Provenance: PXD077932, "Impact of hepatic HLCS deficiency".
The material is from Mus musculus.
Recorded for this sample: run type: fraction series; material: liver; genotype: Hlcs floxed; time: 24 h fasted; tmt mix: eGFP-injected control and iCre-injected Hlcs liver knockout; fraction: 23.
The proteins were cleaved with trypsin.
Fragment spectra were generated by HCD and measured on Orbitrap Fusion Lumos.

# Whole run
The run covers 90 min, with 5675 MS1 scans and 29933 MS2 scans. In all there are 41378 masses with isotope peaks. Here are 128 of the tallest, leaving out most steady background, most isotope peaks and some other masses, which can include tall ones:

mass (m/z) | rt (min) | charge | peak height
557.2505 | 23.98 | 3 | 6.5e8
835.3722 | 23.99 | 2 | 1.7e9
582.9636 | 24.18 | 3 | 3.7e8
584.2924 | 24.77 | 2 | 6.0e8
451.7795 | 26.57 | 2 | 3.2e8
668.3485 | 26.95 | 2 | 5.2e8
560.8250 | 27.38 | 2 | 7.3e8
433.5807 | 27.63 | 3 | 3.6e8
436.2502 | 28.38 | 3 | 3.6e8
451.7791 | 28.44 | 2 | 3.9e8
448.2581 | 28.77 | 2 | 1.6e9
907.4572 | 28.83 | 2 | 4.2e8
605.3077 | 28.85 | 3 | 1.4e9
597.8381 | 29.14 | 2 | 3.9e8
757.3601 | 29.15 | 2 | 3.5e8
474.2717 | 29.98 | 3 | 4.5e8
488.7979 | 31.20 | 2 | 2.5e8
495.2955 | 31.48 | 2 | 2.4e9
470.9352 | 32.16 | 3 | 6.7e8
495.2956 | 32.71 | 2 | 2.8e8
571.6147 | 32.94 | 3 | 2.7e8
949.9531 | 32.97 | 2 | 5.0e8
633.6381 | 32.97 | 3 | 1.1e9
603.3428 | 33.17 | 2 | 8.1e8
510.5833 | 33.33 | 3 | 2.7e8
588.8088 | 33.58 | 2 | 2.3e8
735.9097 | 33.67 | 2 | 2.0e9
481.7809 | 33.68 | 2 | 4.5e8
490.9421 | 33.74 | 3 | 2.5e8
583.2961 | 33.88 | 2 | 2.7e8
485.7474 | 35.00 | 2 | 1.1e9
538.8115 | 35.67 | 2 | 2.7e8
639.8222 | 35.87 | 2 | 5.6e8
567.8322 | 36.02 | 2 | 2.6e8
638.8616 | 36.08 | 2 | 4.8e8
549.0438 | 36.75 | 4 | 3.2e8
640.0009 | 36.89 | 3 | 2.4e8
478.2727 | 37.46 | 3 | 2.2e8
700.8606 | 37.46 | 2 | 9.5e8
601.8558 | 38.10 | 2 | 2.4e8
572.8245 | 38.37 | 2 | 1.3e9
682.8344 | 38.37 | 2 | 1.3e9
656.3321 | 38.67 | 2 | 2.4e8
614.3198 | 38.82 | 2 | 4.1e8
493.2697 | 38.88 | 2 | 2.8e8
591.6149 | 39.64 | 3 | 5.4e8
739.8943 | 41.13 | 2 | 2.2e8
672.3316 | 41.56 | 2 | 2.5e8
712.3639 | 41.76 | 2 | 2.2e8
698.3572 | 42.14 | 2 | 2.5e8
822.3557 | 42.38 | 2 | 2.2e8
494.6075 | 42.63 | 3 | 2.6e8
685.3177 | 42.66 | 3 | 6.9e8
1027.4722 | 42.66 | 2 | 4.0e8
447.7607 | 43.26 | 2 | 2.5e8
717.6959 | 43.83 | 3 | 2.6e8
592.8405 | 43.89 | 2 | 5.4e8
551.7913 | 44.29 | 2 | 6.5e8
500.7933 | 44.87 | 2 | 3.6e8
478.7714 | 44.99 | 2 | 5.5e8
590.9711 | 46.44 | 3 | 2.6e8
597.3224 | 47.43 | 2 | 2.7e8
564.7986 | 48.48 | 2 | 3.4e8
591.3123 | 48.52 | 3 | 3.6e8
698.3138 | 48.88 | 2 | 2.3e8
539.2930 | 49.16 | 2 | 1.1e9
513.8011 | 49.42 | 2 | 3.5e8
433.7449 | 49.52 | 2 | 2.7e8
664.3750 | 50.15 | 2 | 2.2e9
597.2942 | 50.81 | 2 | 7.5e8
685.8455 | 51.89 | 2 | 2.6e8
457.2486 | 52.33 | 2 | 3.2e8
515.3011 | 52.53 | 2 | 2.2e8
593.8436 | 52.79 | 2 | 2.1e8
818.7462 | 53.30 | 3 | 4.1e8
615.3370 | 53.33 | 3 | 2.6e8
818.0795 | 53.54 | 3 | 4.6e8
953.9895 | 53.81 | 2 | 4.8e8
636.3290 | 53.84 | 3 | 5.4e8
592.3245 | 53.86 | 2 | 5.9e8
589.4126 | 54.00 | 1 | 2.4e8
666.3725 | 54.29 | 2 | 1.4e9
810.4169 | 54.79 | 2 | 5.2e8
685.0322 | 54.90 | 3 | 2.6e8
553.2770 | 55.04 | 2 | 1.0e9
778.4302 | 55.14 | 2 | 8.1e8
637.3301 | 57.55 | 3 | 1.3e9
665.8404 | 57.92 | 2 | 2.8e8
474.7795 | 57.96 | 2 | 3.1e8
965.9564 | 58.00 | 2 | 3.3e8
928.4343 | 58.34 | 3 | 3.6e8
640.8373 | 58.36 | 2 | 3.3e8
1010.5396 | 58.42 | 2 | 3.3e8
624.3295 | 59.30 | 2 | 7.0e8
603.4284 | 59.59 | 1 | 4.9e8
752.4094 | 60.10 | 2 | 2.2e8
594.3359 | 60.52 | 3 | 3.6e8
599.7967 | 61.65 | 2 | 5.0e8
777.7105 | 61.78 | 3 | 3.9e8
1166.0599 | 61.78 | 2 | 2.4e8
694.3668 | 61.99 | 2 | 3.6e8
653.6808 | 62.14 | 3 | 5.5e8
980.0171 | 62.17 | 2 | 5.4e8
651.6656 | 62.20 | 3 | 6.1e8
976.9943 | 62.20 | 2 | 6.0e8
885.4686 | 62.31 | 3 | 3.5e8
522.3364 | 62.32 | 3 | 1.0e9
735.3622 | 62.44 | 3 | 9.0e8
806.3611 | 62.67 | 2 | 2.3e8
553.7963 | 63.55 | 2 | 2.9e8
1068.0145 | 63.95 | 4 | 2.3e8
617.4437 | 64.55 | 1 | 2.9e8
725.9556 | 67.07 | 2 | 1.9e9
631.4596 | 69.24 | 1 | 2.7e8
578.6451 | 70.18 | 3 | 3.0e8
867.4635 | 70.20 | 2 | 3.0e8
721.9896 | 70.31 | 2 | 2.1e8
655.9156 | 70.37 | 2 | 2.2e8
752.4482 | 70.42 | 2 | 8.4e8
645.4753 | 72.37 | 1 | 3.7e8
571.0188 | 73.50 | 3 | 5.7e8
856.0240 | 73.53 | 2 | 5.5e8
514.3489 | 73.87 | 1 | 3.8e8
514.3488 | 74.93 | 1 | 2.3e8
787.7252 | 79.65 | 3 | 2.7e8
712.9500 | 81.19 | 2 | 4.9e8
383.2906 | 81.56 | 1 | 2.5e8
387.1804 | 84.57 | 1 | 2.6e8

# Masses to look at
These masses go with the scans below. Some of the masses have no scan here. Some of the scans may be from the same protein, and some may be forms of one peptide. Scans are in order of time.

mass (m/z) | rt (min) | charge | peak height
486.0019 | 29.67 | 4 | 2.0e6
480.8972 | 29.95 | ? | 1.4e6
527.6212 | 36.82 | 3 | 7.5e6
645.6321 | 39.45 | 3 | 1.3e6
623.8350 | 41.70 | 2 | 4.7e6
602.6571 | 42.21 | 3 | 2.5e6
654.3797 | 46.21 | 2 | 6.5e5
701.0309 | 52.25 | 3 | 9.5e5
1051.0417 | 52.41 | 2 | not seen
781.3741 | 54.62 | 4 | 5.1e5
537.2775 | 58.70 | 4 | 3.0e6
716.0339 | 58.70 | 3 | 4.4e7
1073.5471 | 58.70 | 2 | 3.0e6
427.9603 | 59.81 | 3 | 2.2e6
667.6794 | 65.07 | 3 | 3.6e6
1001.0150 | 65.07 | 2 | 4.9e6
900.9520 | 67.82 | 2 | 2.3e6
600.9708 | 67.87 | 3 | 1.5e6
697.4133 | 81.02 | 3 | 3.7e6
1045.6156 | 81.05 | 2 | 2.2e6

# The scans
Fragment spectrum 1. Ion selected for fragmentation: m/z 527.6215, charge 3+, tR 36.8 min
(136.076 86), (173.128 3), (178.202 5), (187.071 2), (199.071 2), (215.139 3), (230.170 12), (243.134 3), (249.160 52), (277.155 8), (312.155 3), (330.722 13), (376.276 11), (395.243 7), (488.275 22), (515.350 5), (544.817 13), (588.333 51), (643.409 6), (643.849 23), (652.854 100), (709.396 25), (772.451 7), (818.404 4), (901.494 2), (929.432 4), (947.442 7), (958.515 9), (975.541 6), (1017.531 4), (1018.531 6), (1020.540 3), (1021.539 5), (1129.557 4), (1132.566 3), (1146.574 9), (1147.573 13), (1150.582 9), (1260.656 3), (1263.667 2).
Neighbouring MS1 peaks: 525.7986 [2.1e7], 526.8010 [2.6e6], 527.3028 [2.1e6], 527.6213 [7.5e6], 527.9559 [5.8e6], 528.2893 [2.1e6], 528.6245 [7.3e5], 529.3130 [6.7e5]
Top hit: YLESLGEEQRK[TMT6plex], probability 99%
Protein: Nucleobindin-1 (Nucb1, Q02819)
Peaks accounted for: 136.076 -> imm. Y; 187.071 -> int GE; 215.139 -> int LE-CO; 230.170 -> whole tag; 243.134 -> int LE; 249.160 -> a2; 277.155 -> b2; 330.722 -> y3^2; 376.276 -> y1; 395.243 -> y4^2; 488.275 -> y6^2; 515.350 -> y2-NH3; 544.817 -> y7^2; 588.333 -> y8^2; 643.409 -> y3-NH3; 643.849 -> y9-H2O^2; 652.854 -> y9^2; 709.396 -> y10^2; 772.451 -> y4-NH3; 901.494 -> y5-NH3; 958.515 -> y6-NH3; 975.541 -> y6

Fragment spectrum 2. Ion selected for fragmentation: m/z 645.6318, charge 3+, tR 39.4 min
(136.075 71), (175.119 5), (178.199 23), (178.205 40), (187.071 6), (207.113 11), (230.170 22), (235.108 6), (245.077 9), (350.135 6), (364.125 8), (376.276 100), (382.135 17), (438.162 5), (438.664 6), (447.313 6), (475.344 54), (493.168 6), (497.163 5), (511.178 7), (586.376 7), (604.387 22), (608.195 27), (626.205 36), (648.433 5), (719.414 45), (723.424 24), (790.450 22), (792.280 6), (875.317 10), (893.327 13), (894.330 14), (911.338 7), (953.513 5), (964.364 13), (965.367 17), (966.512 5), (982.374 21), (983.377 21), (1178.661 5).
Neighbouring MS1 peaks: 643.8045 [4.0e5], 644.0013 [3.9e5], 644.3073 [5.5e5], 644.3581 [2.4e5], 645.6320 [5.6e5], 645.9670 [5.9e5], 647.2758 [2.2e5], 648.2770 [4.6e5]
Top hit: EDHEDPSTAYADEVK[TMT6plex], probability 99%
Protein: Ethanolamine-phosphate phospho-lyase (Etnppl, Q8BWU8)
Peaks accounted for: 136.075 -> imm. Y; 187.071 -> int AD; 207.113 -> int AY-CO; 230.170 -> whole tag; 235.108 -> int AY; 245.077 -> b2; 350.135 -> int YAD; 364.125 -> b3-H2O; 376.276 -> y1; 382.135 -> b3; 475.344 -> y2; 493.168 -> b4-H2O; 497.163 -> int DHED; 511.178 -> b4; 586.376 -> y3-H2O; 604.387 -> y3; 608.195 -> b5-H2O; 626.205 -> b5; 719.414 -> y4; 790.450 -> y5; 792.280 -> b7-H2O; 893.327 -> b8-H2O; 894.330 -> b8-H2O isotope; 911.338 -> b8; 953.513 -> y6; 964.364 -> b9-H2O; 982.374 -> b9; 983.377 -> b9 isotope

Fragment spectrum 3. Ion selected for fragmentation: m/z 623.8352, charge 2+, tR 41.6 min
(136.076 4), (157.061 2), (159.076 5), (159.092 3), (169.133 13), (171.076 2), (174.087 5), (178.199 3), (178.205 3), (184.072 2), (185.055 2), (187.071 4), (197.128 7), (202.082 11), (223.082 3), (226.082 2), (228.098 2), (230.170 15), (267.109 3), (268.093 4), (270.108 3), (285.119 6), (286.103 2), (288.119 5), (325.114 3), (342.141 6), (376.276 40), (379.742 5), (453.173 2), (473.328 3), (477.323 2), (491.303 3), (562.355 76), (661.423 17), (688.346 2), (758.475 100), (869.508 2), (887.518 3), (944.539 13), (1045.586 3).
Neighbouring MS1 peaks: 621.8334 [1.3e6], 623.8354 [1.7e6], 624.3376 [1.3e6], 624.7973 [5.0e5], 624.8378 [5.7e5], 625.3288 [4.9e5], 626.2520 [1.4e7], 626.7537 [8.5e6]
Top hit: NSTGEPVWK[TMT6plex], probability 99%
Protein: Sec1 family domain-containing protein 1 (Scfd1, Q8BRF7)
Peaks accounted for: 159.076 -> int TG; 159.092 -> imm. W; 169.133 -> int PV-CO; 174.087 -> a2; 184.072 -> b2-H2O; 185.055 -> b2-NH3; 187.071 -> int GE; 197.128 -> int PV; 202.082 -> b2; 230.170 -> whole tag; 270.108 -> int TGE-H2O; 285.119 -> b3-H2O; 286.103 -> b3-NH3; 288.119 -> int TGE; 342.141 -> b4-H2O; 376.276 -> y1; 379.742 -> y4^2; 562.355 -> y2; 661.423 -> y3; 758.475 -> y4; 869.508 -> y5-H2O; 887.518 -> y5; 944.539 -> y6; 1045.586 -> y7

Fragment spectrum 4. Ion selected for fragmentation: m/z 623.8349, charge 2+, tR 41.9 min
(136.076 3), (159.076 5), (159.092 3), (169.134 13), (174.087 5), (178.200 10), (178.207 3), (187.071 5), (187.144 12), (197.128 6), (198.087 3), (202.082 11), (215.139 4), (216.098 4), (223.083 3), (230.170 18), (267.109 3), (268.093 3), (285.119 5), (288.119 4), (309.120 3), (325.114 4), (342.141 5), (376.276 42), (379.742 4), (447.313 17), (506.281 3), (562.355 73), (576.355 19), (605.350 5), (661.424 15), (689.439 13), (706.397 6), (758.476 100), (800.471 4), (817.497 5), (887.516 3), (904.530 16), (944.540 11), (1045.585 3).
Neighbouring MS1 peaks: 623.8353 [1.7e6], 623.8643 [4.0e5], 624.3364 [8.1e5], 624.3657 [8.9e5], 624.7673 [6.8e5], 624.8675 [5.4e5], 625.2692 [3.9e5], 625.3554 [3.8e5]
Same precursor as scan 3 and at about the same time. The peaks in common include scan 3's y1, y2, y3, y4, y4^2, y5, y6 and y7.
Top hit: NSTGEPVWK[TMT6plex], probability 99%
Protein: Sec1 family domain-containing protein 1 (Scfd1, Q8BRF7)
Peaks accounted for: 159.076 -> int TG; 159.092 -> imm. W; 169.134 -> int PV-CO; 174.087 -> a2; 187.071 -> int GE; 197.128 -> int PV; 202.082 -> b2; 230.170 -> whole tag; 285.119 -> b3-H2O; 288.119 -> int TGE; 342.141 -> b4-H2O; 376.276 -> y1; 379.742 -> y4^2; 562.355 -> y2; 661.424 -> y3; 758.476 -> y4; 887.516 -> y5; 944.540 -> y6; 1045.585 -> y7

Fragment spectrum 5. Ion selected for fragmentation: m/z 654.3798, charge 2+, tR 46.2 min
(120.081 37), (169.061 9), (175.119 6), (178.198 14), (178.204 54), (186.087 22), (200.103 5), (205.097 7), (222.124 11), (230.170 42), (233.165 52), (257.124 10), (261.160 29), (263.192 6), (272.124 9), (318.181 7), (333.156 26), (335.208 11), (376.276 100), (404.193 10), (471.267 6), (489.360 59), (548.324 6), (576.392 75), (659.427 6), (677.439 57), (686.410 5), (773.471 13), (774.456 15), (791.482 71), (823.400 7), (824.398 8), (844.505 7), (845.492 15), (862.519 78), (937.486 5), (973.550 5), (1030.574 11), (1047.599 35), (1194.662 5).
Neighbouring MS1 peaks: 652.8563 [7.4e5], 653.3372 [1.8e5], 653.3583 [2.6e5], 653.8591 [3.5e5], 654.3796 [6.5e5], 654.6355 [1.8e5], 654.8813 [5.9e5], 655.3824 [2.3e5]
Top hit: IFGQANTSLK[TMT6plex], probability 99%
Protein: Long-chain-fatty-acid--CoA ligase 1 (Acsl1, P41216)
Peaks accounted for: 120.081 -> imm. F; 186.087 -> int GQ; 200.103 -> int QA; 205.097 -> int FG; 230.170 -> whole tag; 233.165 -> a2; 257.124 -> int GQA; 261.160 -> b2; 318.181 -> b3; 333.156 -> int FGQ; 376.276 -> y1; 404.193 -> int FGQA; 489.360 -> y2; 576.392 -> y3; 659.427 -> y4-H2O; 677.439 -> y4; 773.471 -> y5-H2O; 774.456 -> y5-NH3; 791.482 -> y5; 844.505 -> y6-H2O; 845.492 -> y6-NH3; 862.519 -> y6; 973.550 -> y7-NH3; 1030.574 -> y8-NH3; 1047.599 -> y8; 1194.662 -> y9

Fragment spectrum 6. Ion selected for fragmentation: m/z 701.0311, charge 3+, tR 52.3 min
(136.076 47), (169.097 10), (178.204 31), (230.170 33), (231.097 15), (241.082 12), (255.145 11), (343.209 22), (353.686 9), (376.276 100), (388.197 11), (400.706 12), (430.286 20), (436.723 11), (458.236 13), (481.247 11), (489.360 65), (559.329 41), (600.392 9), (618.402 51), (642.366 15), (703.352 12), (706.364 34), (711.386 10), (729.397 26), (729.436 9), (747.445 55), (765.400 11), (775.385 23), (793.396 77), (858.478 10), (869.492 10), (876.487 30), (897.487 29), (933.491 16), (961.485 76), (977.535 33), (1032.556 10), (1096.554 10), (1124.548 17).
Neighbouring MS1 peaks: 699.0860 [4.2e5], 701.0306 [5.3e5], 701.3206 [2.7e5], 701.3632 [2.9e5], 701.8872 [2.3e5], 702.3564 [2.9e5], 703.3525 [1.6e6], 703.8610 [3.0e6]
Top hit: [TMT6plex]-TVEM[Oxidation]SPAYTEEELK[TMT6plex], probability 99%
Protein: Nucleobindin-1 (Nucb1, Q02819)
Peaks accounted for: 136.076 -> imm. Y; 169.097 -> int PA; 230.170 -> whole tag; 231.097 -> int TE; 376.276 -> y1; 430.286 -> b2; 489.360 -> y2; 559.329 -> b3; 600.392 -> y3-H2O; 618.402 -> y3; 642.366 -> b4-CH4SO; 706.364 -> b4; 729.397 -> b5-CH4SO; 729.436 -> y4-H2O; 747.445 -> y4; 765.400 -> a5; 775.385 -> b5-H2O; 793.396 -> b5; 858.478 -> y5-H2O; 876.487 -> y5; 897.487 -> b7-CH4SO; 933.491 -> a7; 961.485 -> b7; 977.535 -> y6; 1096.554 -> a8; 1124.548 -> b8

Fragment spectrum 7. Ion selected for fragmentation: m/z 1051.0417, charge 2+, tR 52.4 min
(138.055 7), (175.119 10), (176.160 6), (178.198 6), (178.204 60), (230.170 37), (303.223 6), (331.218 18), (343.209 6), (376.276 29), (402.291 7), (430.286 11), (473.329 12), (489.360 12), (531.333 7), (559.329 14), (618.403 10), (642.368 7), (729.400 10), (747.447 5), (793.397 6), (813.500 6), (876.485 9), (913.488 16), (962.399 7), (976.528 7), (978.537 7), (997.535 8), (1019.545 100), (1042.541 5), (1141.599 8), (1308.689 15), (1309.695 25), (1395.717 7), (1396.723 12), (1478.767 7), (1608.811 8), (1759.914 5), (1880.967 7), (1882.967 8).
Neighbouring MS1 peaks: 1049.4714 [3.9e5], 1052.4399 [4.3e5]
Same neutral mass as scan 6, in a different charge state and at about the same time. Recurring here: that scan's b2, b3, b5, y1, y2, y3, y4 and y5.
Top hit: [TMT6plex]-TVEM[Oxidation]SPAYTEEELK[TMT6plex], probability 99%
Protein: Nucleobindin-1 (Nucb1, Q02819)
Peaks accounted for: 230.170 -> whole tag; 303.223 -> a1; 331.218 -> b1; 376.276 -> y1; 402.291 -> a2; 430.286 -> b2; 489.360 -> y2; 531.333 -> a3; 559.329 -> b3; 618.403 -> y3; 642.368 -> b4-CH4SO; 729.400 -> b5-CH4SO; 747.447 -> y4; 793.397 -> b5; 876.485 -> y5; 1308.689 -> y9; 1395.717 -> y10; 1478.767 -> y11-CH4SO

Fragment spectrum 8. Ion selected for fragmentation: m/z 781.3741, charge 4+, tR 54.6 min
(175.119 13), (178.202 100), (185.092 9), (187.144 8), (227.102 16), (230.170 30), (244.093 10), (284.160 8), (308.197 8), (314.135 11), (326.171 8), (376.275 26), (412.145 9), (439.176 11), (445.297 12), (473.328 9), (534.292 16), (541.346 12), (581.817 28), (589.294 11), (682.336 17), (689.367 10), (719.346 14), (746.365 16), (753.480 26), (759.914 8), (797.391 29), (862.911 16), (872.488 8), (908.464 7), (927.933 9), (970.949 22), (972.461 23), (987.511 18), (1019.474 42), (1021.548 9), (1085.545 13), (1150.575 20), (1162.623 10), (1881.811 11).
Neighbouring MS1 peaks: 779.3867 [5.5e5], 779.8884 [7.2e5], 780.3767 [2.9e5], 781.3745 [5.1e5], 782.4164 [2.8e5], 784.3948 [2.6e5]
Top hit: M[Oxidation]PGHPPLPEIPSEMGVC[Carbamidomethyl]DSEK[TMT6plex]PESTR, probability 65% / MP[Oxidation]GHPPLPEIPSEMGVC[Carbamidomethyl]DSEK[TMT6plex]PESTR, probability 25%
Protein: Golgi-specific brefeldin A-resistance guanine nucleotide exchange factor 1 (Gbf1, Q6DFZ1)
Fragments explained for the leading candidate: 175.119 -> y1; 230.170 -> whole tag; 308.197 -> int PPL; 314.135 -> int PSE; 439.176 -> b4; 534.292 -> int PPLPE; 581.817 -> y8^2; 589.294 -> y5; 689.367 -> int DSEK[TMT6plex]; 719.346 -> y10^2; 746.365 -> b7; 797.391 -> y12^2; 862.911 -> y13^2; 908.464 -> b9-CH4SO; 970.949 -> y15^2; 972.461 -> b9; 1019.474 -> y16^2; 1021.548 -> b10-CH4SO; 1085.545 -> b10; 1162.623 -> y8

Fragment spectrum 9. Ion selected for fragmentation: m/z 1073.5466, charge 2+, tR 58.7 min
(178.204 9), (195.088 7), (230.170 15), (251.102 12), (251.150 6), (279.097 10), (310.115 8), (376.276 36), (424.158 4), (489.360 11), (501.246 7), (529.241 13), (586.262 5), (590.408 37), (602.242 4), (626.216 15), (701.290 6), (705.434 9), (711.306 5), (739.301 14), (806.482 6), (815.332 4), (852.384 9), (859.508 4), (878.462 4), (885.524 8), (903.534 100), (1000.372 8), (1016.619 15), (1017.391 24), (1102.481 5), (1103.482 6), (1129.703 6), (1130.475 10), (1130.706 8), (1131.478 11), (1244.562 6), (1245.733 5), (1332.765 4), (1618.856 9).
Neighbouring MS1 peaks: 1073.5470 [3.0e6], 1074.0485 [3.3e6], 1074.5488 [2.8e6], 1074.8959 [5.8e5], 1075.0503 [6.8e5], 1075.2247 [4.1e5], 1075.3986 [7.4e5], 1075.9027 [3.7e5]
Top hit: DYLHGDNSDIIPTDTIK[TMT6plex], probability 99%
Protein: Uricase (Uox, P25688)
Peaks accounted for: 195.088 -> int HG; 230.170 -> whole tag; 251.102 -> a2; 251.150 -> int LH; 279.097 -> b2; 310.115 -> int HGD; 376.276 -> y1; 424.158 -> int HGDN; 489.360 -> y2; 501.246 -> a4; 529.241 -> b4; 586.262 -> b5; 590.408 -> y3; 701.290 -> b6; 705.434 -> y4; 806.482 -> y5; 815.332 -> b7; 885.524 -> y6-H2O; 903.534 -> y6; 1000.372 -> b9-NH3; 1016.619 -> y7; 1017.391 -> b9; 1102.481 -> a10; 1103.482 -> a10 isotope; 1129.703 -> y8; 1130.475 -> b10; 1130.706 -> y8 isotope; 1131.478 -> b10 isotope

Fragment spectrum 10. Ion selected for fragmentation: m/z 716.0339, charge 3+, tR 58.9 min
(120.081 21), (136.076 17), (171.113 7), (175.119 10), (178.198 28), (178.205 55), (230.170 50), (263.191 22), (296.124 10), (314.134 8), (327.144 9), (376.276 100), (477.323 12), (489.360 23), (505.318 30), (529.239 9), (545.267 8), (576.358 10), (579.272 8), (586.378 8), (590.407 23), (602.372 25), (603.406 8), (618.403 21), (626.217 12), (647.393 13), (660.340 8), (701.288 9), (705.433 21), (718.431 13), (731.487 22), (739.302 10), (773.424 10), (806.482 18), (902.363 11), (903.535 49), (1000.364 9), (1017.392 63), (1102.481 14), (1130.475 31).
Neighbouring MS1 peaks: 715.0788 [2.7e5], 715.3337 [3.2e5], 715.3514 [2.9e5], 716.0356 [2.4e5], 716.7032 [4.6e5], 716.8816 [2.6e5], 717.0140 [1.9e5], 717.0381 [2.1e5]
Same neutral mass as scan 9, in a different charge state and at about the same time. Shared peaks include that scan's b9, b10, y1, y2, y3, y4, y5 and y6.
Top hit: DYLHGDNSDIIPTDTIK[TMT6plex], probability 99%
Protein: Uricase (Uox, P25688)
Peaks accounted for: 136.076 -> imm. Y; 230.170 -> whole tag; 296.124 -> int PTD-H2O; 314.134 -> int PTD; 376.276 -> y1; 489.360 -> y2; 529.239 -> b4; 590.407 -> y3; 701.288 -> b6; 705.433 -> y4; 806.482 -> y5; 902.363 -> b8; 903.535 -> y6; 1000.364 -> b9-NH3; 1017.392 -> b9; 1102.481 -> a10; 1130.475 -> b10

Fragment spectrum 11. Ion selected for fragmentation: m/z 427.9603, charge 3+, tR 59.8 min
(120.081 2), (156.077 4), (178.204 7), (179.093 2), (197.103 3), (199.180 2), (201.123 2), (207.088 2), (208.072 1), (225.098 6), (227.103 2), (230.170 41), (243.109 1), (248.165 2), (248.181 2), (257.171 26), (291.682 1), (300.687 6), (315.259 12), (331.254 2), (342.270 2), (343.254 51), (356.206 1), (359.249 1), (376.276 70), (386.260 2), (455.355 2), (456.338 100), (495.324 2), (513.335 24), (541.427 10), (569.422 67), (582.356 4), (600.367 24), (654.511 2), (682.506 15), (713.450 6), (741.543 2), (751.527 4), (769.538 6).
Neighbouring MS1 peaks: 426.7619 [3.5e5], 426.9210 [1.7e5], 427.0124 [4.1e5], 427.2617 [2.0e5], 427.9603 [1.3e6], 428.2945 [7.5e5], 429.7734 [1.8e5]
Top hit: [TMT6plex]-LLLLSHK[TMT6plex], probability 99%
Protein: TLC domain-containing protein 2 (Tlcd2, Q8VC26)
Peaks accounted for: 197.103 -> int SH-CO; 201.123 -> int LS; 207.088 -> int SH-H2O; 225.098 -> int SH; 230.170 -> whole tag; 257.171 -> y2^2; 291.682 -> y3-H2O^2; 300.687 -> y3^2; 315.259 -> a1; 343.254 -> b1; 359.249 -> y1-NH3; 376.276 -> y1; 456.338 -> b2; 495.324 -> y2-H2O; 513.335 -> y2; 541.427 -> a3; 569.422 -> b3; 582.356 -> y3-H2O; 600.367 -> y3; 654.511 -> a4; 682.506 -> b4; 713.450 -> y4; 741.543 -> a5; 751.527 -> b5-H2O; 769.538 -> b5

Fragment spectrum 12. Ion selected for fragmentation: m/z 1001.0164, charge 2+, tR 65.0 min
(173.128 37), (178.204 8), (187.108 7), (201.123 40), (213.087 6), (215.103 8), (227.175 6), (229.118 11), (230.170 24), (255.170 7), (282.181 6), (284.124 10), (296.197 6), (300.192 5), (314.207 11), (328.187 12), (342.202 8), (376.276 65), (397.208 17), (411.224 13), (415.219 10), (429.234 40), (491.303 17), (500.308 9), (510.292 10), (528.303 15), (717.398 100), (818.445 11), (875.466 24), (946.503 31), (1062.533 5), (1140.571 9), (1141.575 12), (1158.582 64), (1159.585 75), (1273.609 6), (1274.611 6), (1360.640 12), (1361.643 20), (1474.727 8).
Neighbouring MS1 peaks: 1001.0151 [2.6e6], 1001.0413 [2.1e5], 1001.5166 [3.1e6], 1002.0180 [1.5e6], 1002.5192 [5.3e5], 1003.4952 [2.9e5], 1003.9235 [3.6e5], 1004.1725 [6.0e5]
Top hit: SLLDVISDPDAGTPEDK[TMT6plex], probability 99%
Protein: Sec1 family domain-containing protein 1 (Scfd1, Q8BRF7)
Peaks accounted for: 173.128 -> a2; 187.108 -> int DV-CO; 201.123 -> b2; 213.087 -> int DP; 215.103 -> int DV; 227.175 -> int LL; 229.118 -> int LD; 230.170 -> whole tag; 282.181 -> int VIS-H2O; 284.124 -> int PDA; 296.197 -> b3-H2O; 300.192 -> int VIS; 314.207 -> b3; 328.187 -> int LDV; 342.202 -> int LLD; 376.276 -> y1; 411.224 -> b4-H2O; 415.219 -> int DVIS; 429.234 -> b4; 491.303 -> y2; 500.308 -> a5; 510.292 -> b5-H2O; 528.303 -> b5; 717.398 -> y4; 818.445 -> y5; 875.466 -> y6; 946.503 -> y7; 1140.571 -> y9-H2O; 1141.575 -> y9-H2O isotope; 1158.582 -> y9; 1159.585 -> y9 isotope; 1273.609 -> y10; 1274.611 -> y10 isotope; 1360.640 -> y11

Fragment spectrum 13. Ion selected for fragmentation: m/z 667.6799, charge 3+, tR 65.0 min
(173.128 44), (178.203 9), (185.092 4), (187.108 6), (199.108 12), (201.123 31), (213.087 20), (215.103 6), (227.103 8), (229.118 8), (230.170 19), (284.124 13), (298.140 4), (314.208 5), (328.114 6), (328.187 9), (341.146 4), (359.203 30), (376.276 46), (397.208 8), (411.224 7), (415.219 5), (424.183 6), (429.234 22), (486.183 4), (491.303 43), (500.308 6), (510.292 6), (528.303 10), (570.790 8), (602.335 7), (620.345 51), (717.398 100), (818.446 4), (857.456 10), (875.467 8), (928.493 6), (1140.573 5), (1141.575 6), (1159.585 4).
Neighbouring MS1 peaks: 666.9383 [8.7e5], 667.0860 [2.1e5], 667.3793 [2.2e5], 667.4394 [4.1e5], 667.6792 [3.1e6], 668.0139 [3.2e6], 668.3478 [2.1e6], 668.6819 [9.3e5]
Same neutral mass as scan 12, in a different charge state and at about the same time. The peaks in common include scan 12's b3, b4, b5, y1, y2, y4, y5 and y6.
Top hit: SLLDVISDPDAGTPEDK[TMT6plex], probability 99%
Protein: Sec1 family domain-containing protein 1 (Scfd1, Q8BRF7)
Peaks accounted for: 173.128 -> a2; 185.092 -> int DP-CO; 187.108 -> int DV-CO; 199.108 -> int TP; 201.123 -> b2; 213.087 -> int DP; 215.103 -> int DV; 227.103 -> int PE; 229.118 -> int LD; 230.170 -> whole tag; 284.124 -> int PDA; 314.208 -> b3; 328.114 -> int DPD; 328.187 -> int LDV; 341.146 -> int PDAG; 359.203 -> y4^2; 376.276 -> y1; 411.224 -> b4-H2O; 415.219 -> int DVIS; 429.234 -> b4; 491.303 -> y2; 500.308 -> a5; 510.292 -> b5-H2O; 528.303 -> b5; 570.790 -> y9-H2O^2; 602.335 -> y3-H2O; 620.345 -> y3; 717.398 -> y4; 818.446 -> y5; 857.456 -> y6-H2O; 875.467 -> y6; 928.493 -> y7-H2O; 1140.573 -> y9-H2O; 1141.575 -> y9-H2O isotope

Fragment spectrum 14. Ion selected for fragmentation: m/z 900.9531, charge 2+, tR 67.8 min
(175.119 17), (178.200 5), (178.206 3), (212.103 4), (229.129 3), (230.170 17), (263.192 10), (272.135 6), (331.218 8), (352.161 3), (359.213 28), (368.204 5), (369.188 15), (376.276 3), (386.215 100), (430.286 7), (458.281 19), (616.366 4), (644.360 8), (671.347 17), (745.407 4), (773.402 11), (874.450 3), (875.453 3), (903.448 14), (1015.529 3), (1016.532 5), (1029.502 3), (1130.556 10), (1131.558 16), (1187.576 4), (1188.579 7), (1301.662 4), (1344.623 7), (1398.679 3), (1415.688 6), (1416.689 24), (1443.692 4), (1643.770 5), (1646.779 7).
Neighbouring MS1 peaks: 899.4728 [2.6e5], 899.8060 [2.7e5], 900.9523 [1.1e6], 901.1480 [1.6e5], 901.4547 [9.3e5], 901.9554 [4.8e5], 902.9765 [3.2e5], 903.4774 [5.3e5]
Top hit: [TMT6plex]-EVWEELDGLDPNR, probability 99%
Protein: Nucleobindin-1 (Nucb1, Q02819)
Peaks accounted for: 175.119 -> y1; 212.103 -> int PN; 230.170 -> whole tag; 272.135 -> y2-NH3; 331.218 -> a1; 359.213 -> b1; 368.204 -> y3-H2O; 369.188 -> y3-NH3; 386.215 -> y3; 430.286 -> a2; 458.281 -> b2; 616.366 -> a3; 644.360 -> b3; 671.347 -> y6; 745.407 -> a4; 773.402 -> b4; 1015.529 -> b6; 1130.556 -> b7; 1187.576 -> b8; 1415.688 -> b10

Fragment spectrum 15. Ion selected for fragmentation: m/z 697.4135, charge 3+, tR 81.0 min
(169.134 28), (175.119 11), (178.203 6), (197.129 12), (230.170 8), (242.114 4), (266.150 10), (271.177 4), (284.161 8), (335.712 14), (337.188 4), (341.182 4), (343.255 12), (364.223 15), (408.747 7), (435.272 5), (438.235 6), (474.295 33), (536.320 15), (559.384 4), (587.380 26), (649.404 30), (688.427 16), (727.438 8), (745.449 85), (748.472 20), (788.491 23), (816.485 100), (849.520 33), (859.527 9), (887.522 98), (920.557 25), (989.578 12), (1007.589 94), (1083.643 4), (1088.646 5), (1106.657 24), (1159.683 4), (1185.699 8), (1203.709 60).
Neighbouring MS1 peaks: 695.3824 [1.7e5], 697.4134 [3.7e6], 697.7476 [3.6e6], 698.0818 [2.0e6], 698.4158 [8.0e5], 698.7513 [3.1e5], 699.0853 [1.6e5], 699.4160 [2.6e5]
Top hit: [TMT6plex]-LMITGAAPVSATVLTFLR, probability 99%
Protein: Long-chain-fatty-acid--CoA ligase 1 (Acsl1, P41216)
Peaks accounted for: 169.134 -> int PV-CO; 175.119 -> y1; 197.129 -> int PV; 230.170 -> whole tag; 266.150 -> int PVS-H2O; 271.177 -> y2-NH3; 284.161 -> int PVS; 343.255 -> b1; 435.272 -> y3; 474.295 -> b2; 536.320 -> y4; 559.384 -> a3; 587.380 -> b3; 649.404 -> y5; 688.427 -> b4; 727.438 -> b5-H2O; 745.449 -> b5; 748.472 -> y6; 788.491 -> a6; 816.485 -> b6; 849.520 -> y7; 859.527 -> a7; 887.522 -> b7; 920.557 -> y8; 989.578 -> y9-H2O; 1007.589 -> y9; 1083.643 -> b9; 1088.646 -> y10-H2O; 1106.657 -> y10; 1185.699 -> y11-H2O; 1203.709 -> y11

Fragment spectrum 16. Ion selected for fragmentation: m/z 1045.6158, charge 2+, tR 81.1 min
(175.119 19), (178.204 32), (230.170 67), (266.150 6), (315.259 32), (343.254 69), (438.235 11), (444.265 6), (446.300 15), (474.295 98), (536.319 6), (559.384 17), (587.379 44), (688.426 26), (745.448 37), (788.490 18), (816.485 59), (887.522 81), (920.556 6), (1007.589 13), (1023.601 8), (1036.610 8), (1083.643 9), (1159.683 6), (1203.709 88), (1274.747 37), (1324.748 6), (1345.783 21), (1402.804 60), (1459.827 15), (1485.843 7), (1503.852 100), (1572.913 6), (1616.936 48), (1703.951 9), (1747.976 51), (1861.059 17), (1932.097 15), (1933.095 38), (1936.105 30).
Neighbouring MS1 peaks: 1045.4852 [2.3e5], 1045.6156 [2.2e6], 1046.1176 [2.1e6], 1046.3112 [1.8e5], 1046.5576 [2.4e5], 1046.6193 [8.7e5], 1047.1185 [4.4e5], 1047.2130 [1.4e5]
Same neutral mass as scan 15, in a different charge state and at about the same time. The peaks in common include that scan's b6, b7, b9, y1, y4, y8, y9 and y11.
Top hit: [TMT6plex]-LMITGAAPVSATVLTFLR, probability 99%
Protein: Long-chain-fatty-acid--CoA ligase 1 (Acsl1, P41216)
Peaks accounted for: 175.119 -> y1; 230.170 -> whole tag; 315.259 -> a1; 343.254 -> b1; 446.300 -> a2; 474.295 -> b2; 536.319 -> y4; 559.384 -> a3; 587.379 -> b3; 688.426 -> b4; 745.448 -> b5; 788.490 -> a6; 816.485 -> b6; 887.522 -> b7; 920.556 -> y8; 1007.589 -> y9; 1036.610 -> p-H2O^2; 1083.643 -> b9; 1203.709 -> y11; 1274.747 -> y12; 1324.748 -> b12-H2O; 1345.783 -> y13; 1402.804 -> y14; 1485.843 -> y15-H2O; 1503.852 -> y15; 1616.936 -> y16; 1747.976 -> y17

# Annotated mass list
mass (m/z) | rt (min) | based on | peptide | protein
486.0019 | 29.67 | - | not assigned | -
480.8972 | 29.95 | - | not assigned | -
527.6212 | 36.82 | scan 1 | YLESLGEEQRK[TMT6plex] | Nucb1
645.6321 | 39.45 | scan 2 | EDHEDPSTAYADEVK[TMT6plex] | Etnppl
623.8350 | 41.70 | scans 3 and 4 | NSTGEPVWK[TMT6plex] | Scfd1
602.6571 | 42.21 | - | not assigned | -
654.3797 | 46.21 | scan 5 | IFGQANTSLK[TMT6plex] | Acsl1
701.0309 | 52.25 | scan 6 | [TMT6plex]-TVEM[Oxidation]SPAYTEEELK[TMT6plex] | Nucb1
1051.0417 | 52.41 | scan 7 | [TMT6plex]-TVEM[Oxidation]SPAYTEEELK[TMT6plex] | Nucb1
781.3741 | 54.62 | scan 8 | M[Oxidation]PGHPPLPEIPSEMGVC[Carbamidomethyl]DSEK[TMT6plex]PESTR (site uncertain) | Gbf1
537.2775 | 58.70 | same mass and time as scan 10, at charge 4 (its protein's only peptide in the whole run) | DYLHGDNSDIIPTDTIK[TMT6plex] | Uox (rests on one peptide)
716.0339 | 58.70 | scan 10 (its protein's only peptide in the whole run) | DYLHGDNSDIIPTDTIK[TMT6plex] | Uox (rests on one peptide)
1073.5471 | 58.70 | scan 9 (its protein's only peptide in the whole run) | DYLHGDNSDIIPTDTIK[TMT6plex] | Uox (rests on one peptide)
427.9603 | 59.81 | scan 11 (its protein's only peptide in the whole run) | [TMT6plex]-LLLLSHK[TMT6plex] | Tlcd2 (rests on one peptide)
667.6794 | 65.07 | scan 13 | SLLDVISDPDAGTPEDK[TMT6plex] | Scfd1
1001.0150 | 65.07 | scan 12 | SLLDVISDPDAGTPEDK[TMT6plex] | Scfd1
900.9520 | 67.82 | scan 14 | [TMT6plex]-EVWEELDGLDPNR | Nucb1
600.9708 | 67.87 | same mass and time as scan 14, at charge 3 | [TMT6plex]-EVWEELDGLDPNR | Nucb1
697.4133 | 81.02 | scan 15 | [TMT6plex]-LMITGAAPVSATVLTFLR | Acsl1
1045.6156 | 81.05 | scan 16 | [TMT6plex]-LMITGAAPVSATVLTFLR | Acsl1

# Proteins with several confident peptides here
- Scans 1, 6, 7 and 14: 3 peptides of Nucleobindin-1 (Nucb1, Q02819). These scans cover residues 189-199, 229-241 and 334-347 of its 459 residues.
- Scans 3, 4, 12 and 13: 2 peptides of Sec1 family domain-containing protein 1 (Scfd1, Q8BRF7). These scans cover residues 33-41 and 434-450 of its 639 residues.
- Scans 5, 15 and 16: 2 peptides of Long-chain-fatty-acid--CoA ligase 1 (Acsl1, P41216). These scans cover residues 378-387 and 431-448 of its 699 residues.